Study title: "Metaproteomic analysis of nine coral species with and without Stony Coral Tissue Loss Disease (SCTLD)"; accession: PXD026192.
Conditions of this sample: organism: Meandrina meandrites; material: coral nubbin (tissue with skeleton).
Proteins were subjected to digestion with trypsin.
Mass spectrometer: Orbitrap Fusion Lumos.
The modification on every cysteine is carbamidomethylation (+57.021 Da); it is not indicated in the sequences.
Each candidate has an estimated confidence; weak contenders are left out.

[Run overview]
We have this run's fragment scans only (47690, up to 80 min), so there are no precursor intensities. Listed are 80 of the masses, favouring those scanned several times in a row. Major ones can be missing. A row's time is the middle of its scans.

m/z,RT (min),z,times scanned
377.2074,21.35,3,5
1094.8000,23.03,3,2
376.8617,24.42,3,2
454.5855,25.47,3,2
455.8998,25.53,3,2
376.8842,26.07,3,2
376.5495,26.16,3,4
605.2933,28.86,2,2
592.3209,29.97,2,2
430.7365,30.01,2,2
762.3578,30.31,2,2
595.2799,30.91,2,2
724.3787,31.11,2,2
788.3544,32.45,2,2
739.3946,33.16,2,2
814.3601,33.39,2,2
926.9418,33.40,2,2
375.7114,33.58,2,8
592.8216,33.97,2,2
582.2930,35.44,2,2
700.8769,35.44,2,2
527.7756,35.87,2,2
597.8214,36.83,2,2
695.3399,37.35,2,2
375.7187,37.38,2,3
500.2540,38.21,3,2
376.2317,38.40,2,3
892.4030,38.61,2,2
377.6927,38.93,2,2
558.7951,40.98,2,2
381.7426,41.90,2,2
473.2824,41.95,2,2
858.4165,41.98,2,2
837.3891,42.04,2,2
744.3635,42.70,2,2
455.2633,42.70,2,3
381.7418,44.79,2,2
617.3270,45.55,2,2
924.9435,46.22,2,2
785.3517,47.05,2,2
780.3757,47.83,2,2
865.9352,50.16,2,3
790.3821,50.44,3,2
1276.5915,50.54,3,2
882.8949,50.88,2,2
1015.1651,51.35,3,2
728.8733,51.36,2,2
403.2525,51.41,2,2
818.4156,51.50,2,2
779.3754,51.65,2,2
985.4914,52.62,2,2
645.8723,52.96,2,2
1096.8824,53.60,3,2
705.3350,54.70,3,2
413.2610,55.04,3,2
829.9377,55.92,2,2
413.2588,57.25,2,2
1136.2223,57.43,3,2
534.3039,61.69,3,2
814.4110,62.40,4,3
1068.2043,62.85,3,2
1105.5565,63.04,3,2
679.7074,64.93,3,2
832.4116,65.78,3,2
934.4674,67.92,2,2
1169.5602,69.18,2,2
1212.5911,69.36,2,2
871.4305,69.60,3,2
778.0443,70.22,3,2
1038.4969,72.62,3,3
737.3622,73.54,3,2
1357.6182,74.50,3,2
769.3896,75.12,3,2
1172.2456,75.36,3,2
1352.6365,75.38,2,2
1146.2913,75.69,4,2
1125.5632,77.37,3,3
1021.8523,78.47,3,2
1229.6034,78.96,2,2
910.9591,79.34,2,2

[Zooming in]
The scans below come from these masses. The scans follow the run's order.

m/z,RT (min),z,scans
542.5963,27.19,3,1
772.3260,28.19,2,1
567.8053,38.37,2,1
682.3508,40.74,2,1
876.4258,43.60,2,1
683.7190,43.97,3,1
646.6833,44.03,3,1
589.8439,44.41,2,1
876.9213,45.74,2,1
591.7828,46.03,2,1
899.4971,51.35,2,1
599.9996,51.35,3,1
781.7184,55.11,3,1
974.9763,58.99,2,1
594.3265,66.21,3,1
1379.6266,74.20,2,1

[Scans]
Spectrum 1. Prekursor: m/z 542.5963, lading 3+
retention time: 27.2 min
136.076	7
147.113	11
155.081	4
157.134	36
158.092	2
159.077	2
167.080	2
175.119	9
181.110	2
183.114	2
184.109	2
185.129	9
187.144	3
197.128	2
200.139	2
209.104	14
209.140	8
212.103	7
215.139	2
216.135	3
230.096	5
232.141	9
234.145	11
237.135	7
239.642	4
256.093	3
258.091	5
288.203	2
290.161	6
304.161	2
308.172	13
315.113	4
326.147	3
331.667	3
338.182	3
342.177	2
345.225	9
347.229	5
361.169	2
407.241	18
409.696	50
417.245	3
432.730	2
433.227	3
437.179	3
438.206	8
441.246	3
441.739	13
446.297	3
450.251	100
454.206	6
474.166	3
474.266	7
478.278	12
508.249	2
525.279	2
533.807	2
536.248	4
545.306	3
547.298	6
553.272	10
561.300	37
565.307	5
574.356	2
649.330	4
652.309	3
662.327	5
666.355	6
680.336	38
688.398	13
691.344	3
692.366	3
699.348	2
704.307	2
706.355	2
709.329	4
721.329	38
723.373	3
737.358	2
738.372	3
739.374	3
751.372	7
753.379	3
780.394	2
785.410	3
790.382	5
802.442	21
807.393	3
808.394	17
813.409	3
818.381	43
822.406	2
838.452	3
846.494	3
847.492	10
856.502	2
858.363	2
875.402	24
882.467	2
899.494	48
Likeliest peptide: HAVVASDAGPCSEIGR
How sure: firm
Labelled peaks: 155.08 internal GP | 158.09 y1-17 | 159.08 internal AS | 175.12 y1 | 181.11 a2 | 209.10 b2 | 230.10 internal PC-28 | 232.14 y2 | 239.64 b5^2 | 258.09 internal PC | 290.16 b3-18 | 308.17 b3 | 315.11 internal GPC | 331.67 b7-18^2 | 345.23 y3 | 361.17 y6^2 | 407.24 b4 | 409.70 y7^2 | 438.21 y8^2 | 474.17 internal PCSE | 474.27 y4 | 478.28 b5 | 547.30 b6-18 | 561.30 y5 | 565.31 b6 | 662.33 b7-18 | 680.34 b7 | 704.31 y6-17 | 721.33 y6 | 751.37 b8 | 790.38 b9-18 | 808.39 b9 | 818.38 y7 | 875.40 y8

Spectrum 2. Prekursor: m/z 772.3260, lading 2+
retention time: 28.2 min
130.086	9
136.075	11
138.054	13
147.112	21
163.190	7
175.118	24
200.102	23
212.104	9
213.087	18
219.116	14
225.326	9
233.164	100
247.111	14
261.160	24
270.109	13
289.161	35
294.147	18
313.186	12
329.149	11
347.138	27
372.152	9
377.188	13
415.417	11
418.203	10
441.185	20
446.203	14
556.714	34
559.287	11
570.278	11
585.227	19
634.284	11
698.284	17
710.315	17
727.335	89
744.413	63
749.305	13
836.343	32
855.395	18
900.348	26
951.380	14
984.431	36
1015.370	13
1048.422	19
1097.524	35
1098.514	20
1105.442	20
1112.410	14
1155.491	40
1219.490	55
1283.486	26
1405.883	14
Likeliest peptide: FLGGGPDSDQEM(+15.99)M(+15.99)K
How sure: firm
Labelled peaks: 130.09 y1-17 | 147.11 y1 | 212.10 internal GGP | 233.16 a2 | 261.16 b2 | 270.11 internal GPD | 294.15 y2 | 377.19 y3-64 | 441.19 y3 | 556.71 y9^2 | 585.23 y10^2 | 634.28 y5-64 | 698.28 y5 | 836.34 y7-64 | 900.35 y7 | 1015.37 y8 | 1048.42 y9-64 | 1105.44 y10-64 | 1219.49 y12-64 | 1283.49 y12

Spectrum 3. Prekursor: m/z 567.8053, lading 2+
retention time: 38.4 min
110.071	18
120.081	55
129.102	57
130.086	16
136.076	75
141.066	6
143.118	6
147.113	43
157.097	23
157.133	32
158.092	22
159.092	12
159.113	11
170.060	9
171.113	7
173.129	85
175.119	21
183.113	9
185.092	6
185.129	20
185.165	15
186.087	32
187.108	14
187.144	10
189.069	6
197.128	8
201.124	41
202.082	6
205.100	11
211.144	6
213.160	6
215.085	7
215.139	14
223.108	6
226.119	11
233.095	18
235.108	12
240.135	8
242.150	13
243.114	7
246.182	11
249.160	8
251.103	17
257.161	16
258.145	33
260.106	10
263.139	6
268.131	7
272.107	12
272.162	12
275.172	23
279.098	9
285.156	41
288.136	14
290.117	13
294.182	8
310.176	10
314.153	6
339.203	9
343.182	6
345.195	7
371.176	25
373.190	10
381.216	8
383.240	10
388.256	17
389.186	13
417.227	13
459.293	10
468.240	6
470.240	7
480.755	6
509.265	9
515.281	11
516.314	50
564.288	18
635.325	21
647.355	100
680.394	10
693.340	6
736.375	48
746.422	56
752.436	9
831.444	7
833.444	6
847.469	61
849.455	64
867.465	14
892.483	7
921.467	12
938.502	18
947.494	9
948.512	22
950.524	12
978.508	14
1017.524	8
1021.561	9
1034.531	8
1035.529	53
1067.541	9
Likeliest peptide: VGMTVMGAIQK
How sure: firm
Labelled peaks: 129.10 a2 | 130.09 y1-17 | 147.11 y1 | 157.10 b2 | 242.15 internal GAI | 257.16 y2-18 | 258.15 y2-17 | 260.11 internal MGA | 272.11 internal GMT-18 | 275.17 y2 | 288.14 b3 | 290.12 internal GMT | 371.18 b4-18 | 373.19 internal MGAI | 388.26 y3 | 389.19 b4 | 459.29 y4 | 470.24 b5-18 | 480.76 y9-18^2 | 509.27 y10-18^2 | 516.31 y5 | 647.36 y6 | 746.42 y7 | 847.47 y8 | 978.51 y9 | 1017.52 y10-18 | 1035.53 y10
Probable second peptide in the scan: TVAIYSEADANALHVK, 3+, precursor 567.97. Ions: 201.12 b2 | 246.18 y2 | 272.16 b3 | 383.24 y3 | 752.44 y7 | 867.47 y8 | 938.50 y9 | 1067.54 y10

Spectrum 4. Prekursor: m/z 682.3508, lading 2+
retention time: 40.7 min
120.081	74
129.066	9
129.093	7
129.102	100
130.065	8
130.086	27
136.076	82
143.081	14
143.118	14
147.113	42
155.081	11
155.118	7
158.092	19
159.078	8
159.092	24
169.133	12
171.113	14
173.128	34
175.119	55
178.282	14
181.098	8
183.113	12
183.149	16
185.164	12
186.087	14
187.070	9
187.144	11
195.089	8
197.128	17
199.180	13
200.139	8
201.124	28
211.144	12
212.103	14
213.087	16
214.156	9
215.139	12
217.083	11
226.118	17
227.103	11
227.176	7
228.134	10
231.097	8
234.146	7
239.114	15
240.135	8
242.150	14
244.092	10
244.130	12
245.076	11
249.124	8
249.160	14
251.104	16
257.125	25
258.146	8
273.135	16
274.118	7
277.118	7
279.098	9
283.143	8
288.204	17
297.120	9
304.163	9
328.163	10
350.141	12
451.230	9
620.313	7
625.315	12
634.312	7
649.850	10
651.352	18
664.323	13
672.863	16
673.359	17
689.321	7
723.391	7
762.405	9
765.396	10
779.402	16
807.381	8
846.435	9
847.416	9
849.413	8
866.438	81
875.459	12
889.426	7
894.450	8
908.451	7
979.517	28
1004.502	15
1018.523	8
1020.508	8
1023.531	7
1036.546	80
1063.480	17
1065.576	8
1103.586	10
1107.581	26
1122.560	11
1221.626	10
Likeliest peptide: AANAGLSQSLFER
How sure: firm
Labelled peaks: 120.08 imm(F) | 143.08 b2 | 158.09 y1-17 | 175.12 y1 | 239.11 b3-18 | 240.14 internal GLS-18 | 242.15 internal AGL | 257.13 b3 | 258.15 internal GLS | 304.16 y2 | 328.16 b4 | 451.23 y3 | 634.31 y5-17 | 651.35 y5 | 779.40 y6 | 849.41 y7-17 | 866.44 y7 | 979.52 y8 | 1018.52 y9-18 | 1036.55 y9 | 1107.58 y10 | 1221.63 y11

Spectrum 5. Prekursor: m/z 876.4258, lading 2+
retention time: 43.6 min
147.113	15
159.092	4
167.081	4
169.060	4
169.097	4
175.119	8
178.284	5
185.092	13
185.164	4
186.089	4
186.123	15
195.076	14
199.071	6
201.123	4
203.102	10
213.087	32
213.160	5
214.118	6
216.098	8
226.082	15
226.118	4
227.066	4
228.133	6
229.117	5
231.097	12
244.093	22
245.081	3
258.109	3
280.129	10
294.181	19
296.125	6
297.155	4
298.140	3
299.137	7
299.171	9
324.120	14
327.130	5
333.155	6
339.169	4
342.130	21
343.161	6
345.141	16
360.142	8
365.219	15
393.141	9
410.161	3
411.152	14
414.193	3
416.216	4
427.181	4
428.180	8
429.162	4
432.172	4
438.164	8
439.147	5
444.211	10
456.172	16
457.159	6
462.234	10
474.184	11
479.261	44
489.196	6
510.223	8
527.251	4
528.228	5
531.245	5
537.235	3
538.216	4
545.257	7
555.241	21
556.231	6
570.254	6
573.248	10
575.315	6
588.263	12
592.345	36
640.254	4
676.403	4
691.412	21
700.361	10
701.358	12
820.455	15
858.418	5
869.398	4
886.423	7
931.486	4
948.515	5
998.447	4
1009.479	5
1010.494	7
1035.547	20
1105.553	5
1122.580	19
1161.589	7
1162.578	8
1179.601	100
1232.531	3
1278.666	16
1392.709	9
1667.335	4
Likeliest peptide: ETENVGSSQEVINAFK
How sure: firm
Labelled peaks: 147.11 y1 | 185.16 internal VI-28 | 186.09 internal NA | 186.12 internal NV-28 | 201.12 internal EV-28 | 203.10 a2 | 213.09 b2-18 | 213.16 internal VI | 214.12 internal NV | 216.10 internal SQ | 226.08 internal EN-18 | 228.13 internal IN | 229.12 internal EV | 231.10 b2 | 244.09 internal EN | 258.11 internal QE | 294.18 y2 | 299.17 internal INA | 327.13 internal TEN-18 | 333.16 internal NAF | 342.13 b3-18 | 343.16 internal ENV | 345.14 internal TEN | 360.14 b3 | 365.22 y3 | 432.17 internal SSQE | 444.21 internal TENV | 456.17 b4-18 | 457.16 b4-17 | 462.23 y4-17 | 474.18 b4 | 479.26 y4 | 545.26 a5 | 555.24 b5-18 | 573.25 b5 | 575.32 y5-17 | 592.35 y5 | 691.41 y6 | 820.46 y7 | 931.49 y8-17 | 948.52 y8 | 1035.55 y9 | 1105.55 y10-17 | 1122.58 y10 | 1161.59 y11-18 | 1162.58 y11-17 | 1179.60 y11 | 1278.67 y12 | 1392.71 y13

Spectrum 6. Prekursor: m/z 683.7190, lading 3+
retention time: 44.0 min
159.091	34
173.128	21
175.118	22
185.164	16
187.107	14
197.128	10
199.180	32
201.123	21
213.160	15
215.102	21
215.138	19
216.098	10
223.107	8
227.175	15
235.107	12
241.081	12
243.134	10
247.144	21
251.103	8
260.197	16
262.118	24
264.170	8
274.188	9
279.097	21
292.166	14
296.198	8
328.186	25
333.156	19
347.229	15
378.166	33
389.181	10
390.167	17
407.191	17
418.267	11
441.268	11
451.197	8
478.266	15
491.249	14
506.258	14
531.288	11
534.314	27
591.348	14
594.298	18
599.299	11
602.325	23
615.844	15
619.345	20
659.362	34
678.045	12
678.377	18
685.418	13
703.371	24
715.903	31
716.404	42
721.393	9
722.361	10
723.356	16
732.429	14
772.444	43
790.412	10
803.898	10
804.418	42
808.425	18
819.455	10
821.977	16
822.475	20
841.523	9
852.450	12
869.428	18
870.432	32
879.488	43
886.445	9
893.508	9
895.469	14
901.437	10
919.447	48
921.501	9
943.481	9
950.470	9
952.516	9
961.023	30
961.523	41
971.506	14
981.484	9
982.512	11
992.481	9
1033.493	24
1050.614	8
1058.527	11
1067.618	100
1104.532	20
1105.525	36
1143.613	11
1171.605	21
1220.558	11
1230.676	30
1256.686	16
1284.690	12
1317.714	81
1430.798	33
Likeliest peptide: unknown

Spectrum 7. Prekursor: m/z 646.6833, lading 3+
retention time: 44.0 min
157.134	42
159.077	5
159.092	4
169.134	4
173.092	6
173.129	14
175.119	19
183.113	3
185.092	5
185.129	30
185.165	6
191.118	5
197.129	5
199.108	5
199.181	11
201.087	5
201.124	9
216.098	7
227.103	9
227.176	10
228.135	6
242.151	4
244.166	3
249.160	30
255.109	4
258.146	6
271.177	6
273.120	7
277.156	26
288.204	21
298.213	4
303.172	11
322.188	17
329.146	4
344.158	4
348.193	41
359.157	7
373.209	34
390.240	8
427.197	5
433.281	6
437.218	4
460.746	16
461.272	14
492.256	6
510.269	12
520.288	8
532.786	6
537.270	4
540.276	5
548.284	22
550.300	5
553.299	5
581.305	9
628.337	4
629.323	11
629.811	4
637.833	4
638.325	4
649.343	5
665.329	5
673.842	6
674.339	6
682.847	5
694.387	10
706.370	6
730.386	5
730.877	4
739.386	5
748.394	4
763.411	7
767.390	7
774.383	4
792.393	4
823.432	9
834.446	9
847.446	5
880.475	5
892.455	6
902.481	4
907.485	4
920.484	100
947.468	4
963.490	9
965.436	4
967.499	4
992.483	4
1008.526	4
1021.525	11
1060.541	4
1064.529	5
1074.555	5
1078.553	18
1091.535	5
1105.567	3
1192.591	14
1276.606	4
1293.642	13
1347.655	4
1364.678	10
Likeliest peptide: no peptide assigned

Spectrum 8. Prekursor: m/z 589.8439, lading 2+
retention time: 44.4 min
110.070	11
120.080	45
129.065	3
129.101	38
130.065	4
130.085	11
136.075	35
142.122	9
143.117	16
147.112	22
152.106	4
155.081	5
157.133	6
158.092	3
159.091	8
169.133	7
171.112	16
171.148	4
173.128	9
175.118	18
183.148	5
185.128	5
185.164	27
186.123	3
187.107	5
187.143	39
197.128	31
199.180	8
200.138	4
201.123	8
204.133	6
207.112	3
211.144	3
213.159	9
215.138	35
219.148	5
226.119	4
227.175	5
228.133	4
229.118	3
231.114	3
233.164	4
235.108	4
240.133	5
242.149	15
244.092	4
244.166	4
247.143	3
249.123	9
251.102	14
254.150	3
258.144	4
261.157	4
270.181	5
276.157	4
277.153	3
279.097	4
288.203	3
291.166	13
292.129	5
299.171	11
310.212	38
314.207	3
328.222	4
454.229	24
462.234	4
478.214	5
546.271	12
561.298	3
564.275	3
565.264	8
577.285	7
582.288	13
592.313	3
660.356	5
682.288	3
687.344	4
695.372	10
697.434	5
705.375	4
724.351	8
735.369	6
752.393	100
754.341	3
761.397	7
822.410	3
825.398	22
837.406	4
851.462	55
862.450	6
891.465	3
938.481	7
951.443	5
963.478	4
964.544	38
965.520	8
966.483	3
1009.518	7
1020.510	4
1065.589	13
Likeliest peptide: LTLVGLQYSGK
How sure: firm
Labelled peaks: 129.10 y1-18 | 130.09 y1-17 | 136.08 imm(Y) | 143.12 internal GL-28 | 147.11 y1 | 171.11 internal GL | 185.16 internal LV-28 | 186.12 y2-18 | 187.11 y2-17 | 187.14 a2 | 197.13 b2-18 | 204.13 y2 | 213.16 internal LV | 215.14 b2 | 242.15 internal LQ | 251.10 internal YS | 270.18 internal LVG | 291.17 y3 | 292.13 internal QY | 299.17 internal GLQ | 310.21 b3-18 | 314.21 internal TLV | 328.22 b3 | 454.23 y4 | 462.23 internal GLQY | 564.28 y5-18 | 565.26 y5-17 | 582.29 y5 | 695.37 y6 | 735.37 y7-17 | 752.39 y7 | 851.46 y8 | 964.54 y9 | 1065.59 y10

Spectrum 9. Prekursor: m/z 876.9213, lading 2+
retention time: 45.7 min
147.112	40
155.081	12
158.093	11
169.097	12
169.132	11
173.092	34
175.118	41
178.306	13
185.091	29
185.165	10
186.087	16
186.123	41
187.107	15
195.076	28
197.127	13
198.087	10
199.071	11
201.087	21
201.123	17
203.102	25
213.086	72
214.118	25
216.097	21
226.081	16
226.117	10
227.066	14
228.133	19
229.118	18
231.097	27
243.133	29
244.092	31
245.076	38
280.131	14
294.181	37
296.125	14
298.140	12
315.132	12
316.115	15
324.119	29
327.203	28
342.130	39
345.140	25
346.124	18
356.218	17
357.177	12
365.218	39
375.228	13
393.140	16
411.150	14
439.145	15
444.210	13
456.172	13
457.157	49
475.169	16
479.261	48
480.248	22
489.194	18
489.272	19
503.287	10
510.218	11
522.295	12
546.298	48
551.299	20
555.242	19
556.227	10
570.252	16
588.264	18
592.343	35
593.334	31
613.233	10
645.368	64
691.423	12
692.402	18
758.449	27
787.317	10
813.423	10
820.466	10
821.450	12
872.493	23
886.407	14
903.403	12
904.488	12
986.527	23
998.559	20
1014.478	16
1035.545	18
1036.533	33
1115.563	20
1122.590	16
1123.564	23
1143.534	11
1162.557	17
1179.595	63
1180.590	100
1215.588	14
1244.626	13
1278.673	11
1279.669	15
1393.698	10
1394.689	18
Compared with scan 5, the neutral mass is about 0.99 Da heavier. Recurring here: scan 5's y4, y5, y6, y7, y9, y10, y11 and y12. Shifted by that mass: scan 5's b4 to 475.17, y13 to 1393.70.
Likeliest peptide: ETEN(+0.98)VGSSQEVINAFK
How sure: tentative
Could also be: ETENVGSSQEVIN(+0.98)AFK - speculative; ETENVGSSQ(+0.98)EVINAFK - speculative
The doubt is over which residue is modified.
Labelled peaks, taking the likeliest candidate: 147.11 y1 | 203.10 a2 | 213.09 b2-18 | 231.10 b2 | 294.18 y2 | 327.20 internal VIN | 342.13 b3-18 | 345.14 internal SQE | 346.12 internal TEN(+0.98) | 357.18 internal QEV | 365.22 y3 | 444.21 internal SQEV | 457.16 b4-18 | 475.17 b4 | 479.26 y4 | 556.23 b5-18 | 592.34 y5 | 691.42 y6 | 787.32 b8-18 | 820.47 y7 | 1035.55 y9 | 1122.59 y10 | 1162.56 y11-17 | 1179.60 y11 | 1278.67 y12 | 1279.67 y12 13C | 1393.70 y13

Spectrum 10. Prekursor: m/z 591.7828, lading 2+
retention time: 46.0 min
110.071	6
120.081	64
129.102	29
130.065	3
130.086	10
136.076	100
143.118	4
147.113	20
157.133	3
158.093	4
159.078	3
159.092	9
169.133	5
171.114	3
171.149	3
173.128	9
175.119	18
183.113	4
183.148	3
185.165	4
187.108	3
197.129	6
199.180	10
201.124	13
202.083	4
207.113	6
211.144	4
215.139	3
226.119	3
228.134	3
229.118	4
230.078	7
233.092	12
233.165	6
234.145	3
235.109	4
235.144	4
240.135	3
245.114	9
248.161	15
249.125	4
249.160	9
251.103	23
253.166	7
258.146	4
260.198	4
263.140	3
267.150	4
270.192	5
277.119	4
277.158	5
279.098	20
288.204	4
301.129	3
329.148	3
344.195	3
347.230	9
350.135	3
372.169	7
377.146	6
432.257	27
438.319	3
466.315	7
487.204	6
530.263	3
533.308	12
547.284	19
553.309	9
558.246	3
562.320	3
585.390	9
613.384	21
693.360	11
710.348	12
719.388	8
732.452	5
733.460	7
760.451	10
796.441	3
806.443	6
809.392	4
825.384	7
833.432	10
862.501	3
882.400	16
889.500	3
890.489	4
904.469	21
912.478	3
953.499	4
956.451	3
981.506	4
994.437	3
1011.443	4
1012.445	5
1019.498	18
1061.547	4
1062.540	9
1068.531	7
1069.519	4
Likeliest peptide: YDANWWVTK
How sure: firm
Labelled peaks: 129.10 y1-18 | 130.09 y1-17 | 136.08 imm(Y) | 147.11 y1 | 159.09 imm(W) | 248.16 y2 | 251.10 a2 | 279.10 b2 | 347.23 y3 | 350.14 b3 | 372.17 internal ANW | 533.31 y4 | 558.25 internal ANWW | 719.39 y5 | 833.43 y6 | 904.47 y7 | 1019.50 y8

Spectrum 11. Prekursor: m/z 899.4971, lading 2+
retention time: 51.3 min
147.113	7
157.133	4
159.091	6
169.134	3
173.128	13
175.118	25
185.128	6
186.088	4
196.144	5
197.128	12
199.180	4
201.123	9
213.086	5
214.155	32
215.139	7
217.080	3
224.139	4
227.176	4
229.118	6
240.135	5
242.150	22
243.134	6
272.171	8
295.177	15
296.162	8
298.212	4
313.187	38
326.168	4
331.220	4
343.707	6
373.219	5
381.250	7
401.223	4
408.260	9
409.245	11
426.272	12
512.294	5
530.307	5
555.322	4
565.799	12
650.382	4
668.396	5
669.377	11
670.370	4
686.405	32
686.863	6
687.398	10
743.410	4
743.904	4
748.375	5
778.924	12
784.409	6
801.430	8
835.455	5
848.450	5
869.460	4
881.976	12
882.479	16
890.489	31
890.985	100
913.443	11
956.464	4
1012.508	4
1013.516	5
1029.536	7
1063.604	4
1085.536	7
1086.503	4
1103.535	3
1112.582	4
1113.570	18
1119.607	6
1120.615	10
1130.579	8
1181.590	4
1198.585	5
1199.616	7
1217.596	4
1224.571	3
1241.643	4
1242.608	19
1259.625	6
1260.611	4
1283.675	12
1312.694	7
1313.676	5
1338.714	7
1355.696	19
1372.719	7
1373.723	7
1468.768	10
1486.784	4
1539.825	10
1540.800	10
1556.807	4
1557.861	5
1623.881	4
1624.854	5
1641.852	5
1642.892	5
Likeliest peptide: QIAILETVEDIQNRR
How sure: firm
Labelled peaks: 157.13 internal IA-28 | 173.13 internal TV-28 | 175.12 y1 | 185.13 internal IA | 199.18 internal IL-28 | 201.12 internal TV | 214.16 a2 | 215.14 internal LE-28 | 224.14 b2-18 | 227.18 internal IL | 229.12 internal VE | 242.15 b2 | 243.13 internal LE | 295.18 b3-18 | 296.16 b3-17 | 298.21 internal IAI | 313.19 b3 | 331.22 y2 | 408.26 b4-18 | 409.25 b4-17 | 426.27 b4 | 512.29 internal IQNR | 565.80 y9^2 | 650.38 b6-18 | 668.40 b6 | 669.38 y5-17 | 686.41 y5 | 686.86 y11^2 | 743.41 y12^2 | 778.92 y13^2 | 784.41 y6-17 | 801.43 y6 | 835.46 y14^2 | 890.49 precursor-18^2 | 890.99 precursor-17^2 | 913.44 y7-17 | 1012.51 y8-17 | 1013.52 y8-17 13C | 1029.54 y8 | 1112.58 b10 | 1113.57 y9-17 | 1130.58 y9 | 1242.61 y10-17 | 1259.63 y10 | 1355.70 y11-17 | 1372.72 y11 | 1373.72 y11 13C | 1468.77 y12-17 | 1539.83 y13-17 | 1623.88 b14

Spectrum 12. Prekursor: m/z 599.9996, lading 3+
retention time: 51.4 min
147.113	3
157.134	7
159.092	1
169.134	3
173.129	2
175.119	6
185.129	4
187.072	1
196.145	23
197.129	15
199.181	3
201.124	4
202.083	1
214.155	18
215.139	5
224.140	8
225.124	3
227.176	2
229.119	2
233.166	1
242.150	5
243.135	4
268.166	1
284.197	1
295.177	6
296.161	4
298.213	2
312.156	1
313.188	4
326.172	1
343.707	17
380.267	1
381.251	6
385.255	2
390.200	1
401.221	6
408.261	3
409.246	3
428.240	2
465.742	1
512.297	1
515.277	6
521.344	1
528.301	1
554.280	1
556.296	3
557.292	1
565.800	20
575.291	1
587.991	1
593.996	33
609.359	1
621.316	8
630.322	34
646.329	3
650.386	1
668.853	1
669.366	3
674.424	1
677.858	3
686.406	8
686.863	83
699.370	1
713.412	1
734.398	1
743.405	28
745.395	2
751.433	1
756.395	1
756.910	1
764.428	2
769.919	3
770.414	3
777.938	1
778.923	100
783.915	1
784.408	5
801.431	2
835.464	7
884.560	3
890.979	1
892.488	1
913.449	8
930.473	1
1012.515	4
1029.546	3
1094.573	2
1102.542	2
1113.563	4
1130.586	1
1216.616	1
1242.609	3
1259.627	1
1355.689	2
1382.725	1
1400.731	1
Same neutral mass as scan 11, at another charge and at about the same time. The peaks in common include that scan's y8, y9, y9^2, y10, y11^2, y12^2, y13^2 and y14^2.
Likeliest peptide: QIAILETVEDIQNRR
How sure: firm
Labelled peaks: 157.13 internal IA-28 | 173.13 internal TV-28 | 175.12 y1 | 185.13 internal IA | 199.18 internal IL-28 | 201.12 internal TV | 214.16 a2 | 215.14 internal LE-28 | 224.14 b2-18 | 225.12 b2-17 | 227.18 internal IL | 229.12 internal VE | 242.15 b2 | 243.14 internal LE | 295.18 b3-18 | 296.16 b3-17 | 298.21 internal IAI | 313.19 b3 | 343.71 y5^2 | 401.22 y6^2 | 408.26 b4-18 | 409.25 b4-17 | 428.24 y3-17 | 465.74 y7^2 | 512.30 internal IQNR | 515.28 y8^2 | 521.34 b5-18 | 556.30 y4-17 | 557.29 y9-17^2 | 565.80 y9^2 | 594.00 precursor-18^3 | 621.32 y10-18^2 | 630.32 y10^2 | 650.39 b6-18 | 677.86 y11-18^2 | 686.41 y5 | 686.86 y11^2 | 734.40 y12-18^2 | 743.41 y12^2 | 751.43 b7-18 | 769.92 y13-18^2 | 770.41 y13-17^2 | 778.92 y13^2 | 784.41 y6-17 | 801.43 y6 | 835.46 y14^2 | 913.45 y7-17 | 930.47 y7 | 1012.52 y8-17 | 1029.55 y8 | 1094.57 b10-18 | 1113.56 y9-17 | 1130.59 y9 | 1242.61 y10-17 | 1259.63 y10 | 1355.69 y11-17

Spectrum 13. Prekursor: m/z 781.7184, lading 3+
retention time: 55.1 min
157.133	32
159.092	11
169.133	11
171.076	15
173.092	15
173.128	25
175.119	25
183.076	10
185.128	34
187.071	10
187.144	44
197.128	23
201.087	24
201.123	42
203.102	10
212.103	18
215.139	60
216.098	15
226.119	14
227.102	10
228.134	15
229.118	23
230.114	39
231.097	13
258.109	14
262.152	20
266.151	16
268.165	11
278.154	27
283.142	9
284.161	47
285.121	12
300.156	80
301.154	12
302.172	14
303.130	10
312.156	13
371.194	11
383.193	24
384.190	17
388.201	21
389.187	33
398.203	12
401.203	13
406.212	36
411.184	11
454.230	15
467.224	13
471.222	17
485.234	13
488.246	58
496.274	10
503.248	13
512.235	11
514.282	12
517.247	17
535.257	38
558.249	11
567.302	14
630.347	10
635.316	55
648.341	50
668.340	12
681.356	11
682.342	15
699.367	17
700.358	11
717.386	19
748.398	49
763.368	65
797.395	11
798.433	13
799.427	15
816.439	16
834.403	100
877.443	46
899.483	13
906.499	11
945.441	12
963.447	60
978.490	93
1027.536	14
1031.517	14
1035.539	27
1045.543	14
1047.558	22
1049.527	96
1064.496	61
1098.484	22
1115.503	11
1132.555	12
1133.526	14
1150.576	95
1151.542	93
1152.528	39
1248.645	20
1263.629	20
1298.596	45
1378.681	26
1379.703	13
Likeliest peptide: LTSLTNSVTQFSTEADLEQMK
How sure: firm
Labelled peaks: 187.14 a2 | 197.13 b2-18 | 215.14 b2 | 278.15 y2 | 283.14 internal NSV-18 | 284.16 b3-18 | 285.12 internal TNS-18 | 300.16 internal ADL | 301.15 internal NSV | 302.17 b3 | 303.13 internal TNS | 371.19 internal LEQ | 388.20 y3-18 | 389.19 y3-17 | 406.21 y3 | 517.25 y4-18 | 535.26 y4 | 630.35 b6 | 648.34 y5 | 699.37 b7-18 | 700.36 b7-17 | 717.39 b7 | 763.37 y6 | 798.43 b8-18 | 799.43 b8-17 | 834.40 y7 | 899.48 b9-18 | 945.44 y8-18 | 963.45 y8 | 1027.54 b10-18 | 1064.50 y9 | 1133.53 y10-18 | 1298.60 y11

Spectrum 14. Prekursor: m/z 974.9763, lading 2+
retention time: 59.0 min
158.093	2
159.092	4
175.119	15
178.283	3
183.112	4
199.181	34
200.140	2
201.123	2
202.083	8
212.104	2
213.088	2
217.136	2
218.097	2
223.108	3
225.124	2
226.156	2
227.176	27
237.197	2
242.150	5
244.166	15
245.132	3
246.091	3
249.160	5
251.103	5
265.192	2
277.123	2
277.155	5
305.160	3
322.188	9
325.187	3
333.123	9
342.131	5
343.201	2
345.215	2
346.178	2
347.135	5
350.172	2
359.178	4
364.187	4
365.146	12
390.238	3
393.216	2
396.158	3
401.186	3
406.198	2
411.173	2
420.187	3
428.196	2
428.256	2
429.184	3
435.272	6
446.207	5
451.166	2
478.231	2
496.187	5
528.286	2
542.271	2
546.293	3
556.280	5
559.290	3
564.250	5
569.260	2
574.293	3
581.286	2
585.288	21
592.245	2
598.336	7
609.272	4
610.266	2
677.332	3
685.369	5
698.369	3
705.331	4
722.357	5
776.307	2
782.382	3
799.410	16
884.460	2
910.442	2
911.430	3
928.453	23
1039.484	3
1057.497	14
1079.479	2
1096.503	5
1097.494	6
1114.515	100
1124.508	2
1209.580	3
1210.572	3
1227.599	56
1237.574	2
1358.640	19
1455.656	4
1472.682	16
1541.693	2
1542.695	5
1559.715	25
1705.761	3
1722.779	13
Likeliest peptide: ILYSNMIGEENSYLFR
How sure: firm
Labelled peaks: 158.09 y1-17 | 175.12 y1 | 199.18 a2 | 202.08 internal SN | 217.14 internal MI-28 | 218.10 internal NM-28 | 223.11 internal YS-28 | 227.18 b2 | 245.13 internal MI | 246.09 internal NM | 249.16 internal LY-28 | 251.10 internal YS | 277.16 internal LY | 305.16 y2-17 | 322.19 y2 | 333.12 internal SNM | 346.18 internal LYS-18 | 347.14 internal YSN-18 | 364.19 internal LYS | 365.15 internal YSN | 390.24 b3 | 435.27 y3 | 446.21 internal SNMI | 478.23 internal LYSN | 496.19 internal YSNM | 574.29 b5-17 | 598.34 y4 | 685.37 y5 | 705.33 b6-17 | 722.36 b6 | 782.38 y6-17 | 799.41 y6 | 910.44 y7-18 | 911.43 y7-17 | 928.45 y7 | 1039.48 y8-18 | 1057.50 y8 | 1096.50 y9-18 | 1097.49 y9-17 | 1114.52 y9 | 1209.58 y10-18 | 1210.57 y10-17 | 1227.60 y10 | 1358.64 y11 | 1455.66 y12-17 | 1472.68 y12 | 1541.69 y13-18 | 1542.70 y13-17 | 1559.72 y13 | 1705.76 y14-17 | 1722.78 y14

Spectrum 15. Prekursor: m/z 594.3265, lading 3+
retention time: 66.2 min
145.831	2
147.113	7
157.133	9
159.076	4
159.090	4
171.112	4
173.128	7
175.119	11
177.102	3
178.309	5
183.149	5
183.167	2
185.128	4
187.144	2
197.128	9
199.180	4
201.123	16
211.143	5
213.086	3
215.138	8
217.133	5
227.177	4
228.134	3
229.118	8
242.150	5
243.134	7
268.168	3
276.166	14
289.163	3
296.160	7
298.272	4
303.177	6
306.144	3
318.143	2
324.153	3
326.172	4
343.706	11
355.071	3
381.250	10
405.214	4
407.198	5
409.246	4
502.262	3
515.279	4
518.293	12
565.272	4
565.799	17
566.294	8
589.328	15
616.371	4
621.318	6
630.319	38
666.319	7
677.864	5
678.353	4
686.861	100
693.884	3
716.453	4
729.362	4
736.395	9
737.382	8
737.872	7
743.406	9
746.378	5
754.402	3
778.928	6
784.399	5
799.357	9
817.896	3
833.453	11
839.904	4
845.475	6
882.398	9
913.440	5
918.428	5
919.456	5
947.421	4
Against scan 12, the neutral mass is about 17.02 Da lighter. Recurring here: that scan's y1, y5^2, y8^2, y9^2, y10^2, y11^2, y12^2 and y13^2. Moved by the same mass: that scan's b3 to 296.16.
Likeliest peptide: (-17.03)-QIAILETVEDIQNRR
How sure: firm
Labelled peaks: 157.13 internal IA-28 | 173.13 internal TV-28 | 175.12 y1 | 185.13 internal IA | 197.13 a2 | 199.18 internal IL-28 | 201.12 internal TV | 215.14 internal LE-28 | 227.18 internal IL | 229.12 internal VE | 242.15 internal IQ | 243.13 internal LE | 268.17 a3 | 296.16 b3 | 343.71 y5^2 | 381.25 a4 | 409.25 b4 | 515.28 y8^2 | 565.80 y9^2 | 621.32 y10-18^2 | 630.32 y10^2 | 677.86 y11-18^2 | 678.35 y11-17^2 | 686.86 y11^2 | 743.41 y12^2 | 778.93 y13^2 | 784.40 y6-17 | 913.44 y7-17

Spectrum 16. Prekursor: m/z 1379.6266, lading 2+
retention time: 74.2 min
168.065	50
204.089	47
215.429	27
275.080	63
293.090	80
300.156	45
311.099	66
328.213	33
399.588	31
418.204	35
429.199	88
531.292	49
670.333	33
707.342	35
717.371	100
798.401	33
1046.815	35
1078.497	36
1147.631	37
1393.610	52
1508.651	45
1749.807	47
Likeliest peptide: DALELQQFIQDSEDMYDWLNER
How sure: good
Labelled peaks: 300.16 b3 | 418.20 y3 | 429.20 b4 | 531.29 y4 | 670.33 b6 | 717.37 y5 | 798.40 b7

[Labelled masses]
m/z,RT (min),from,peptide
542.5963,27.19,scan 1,HAVVASDAGPCSEIGR
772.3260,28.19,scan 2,FLGGGPDSDQEM(+15.99)M(+15.99)K
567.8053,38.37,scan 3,VGMTVMGAIQK
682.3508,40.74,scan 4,AANAGLSQSLFER
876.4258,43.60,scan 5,ETENVGSSQEVINAFK
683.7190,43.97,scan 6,unknown
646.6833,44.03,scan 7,unknown
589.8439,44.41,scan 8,LTLVGLQYSGK
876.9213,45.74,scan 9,ETEN(+0.98)VGSSQEVINAFK (site uncertain)
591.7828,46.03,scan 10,YDANWWVTK
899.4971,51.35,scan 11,QIAILETVEDIQNRR
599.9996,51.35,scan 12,QIAILETVEDIQNRR
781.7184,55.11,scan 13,LTSLTNSVTQFSTEADLEQMK
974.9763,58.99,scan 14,ILYSNMIGEENSYLFR
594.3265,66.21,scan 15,(-17.03)-QIAILETVEDIQNRR
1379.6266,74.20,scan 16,DALELQQFIQDSEDMYDWLNER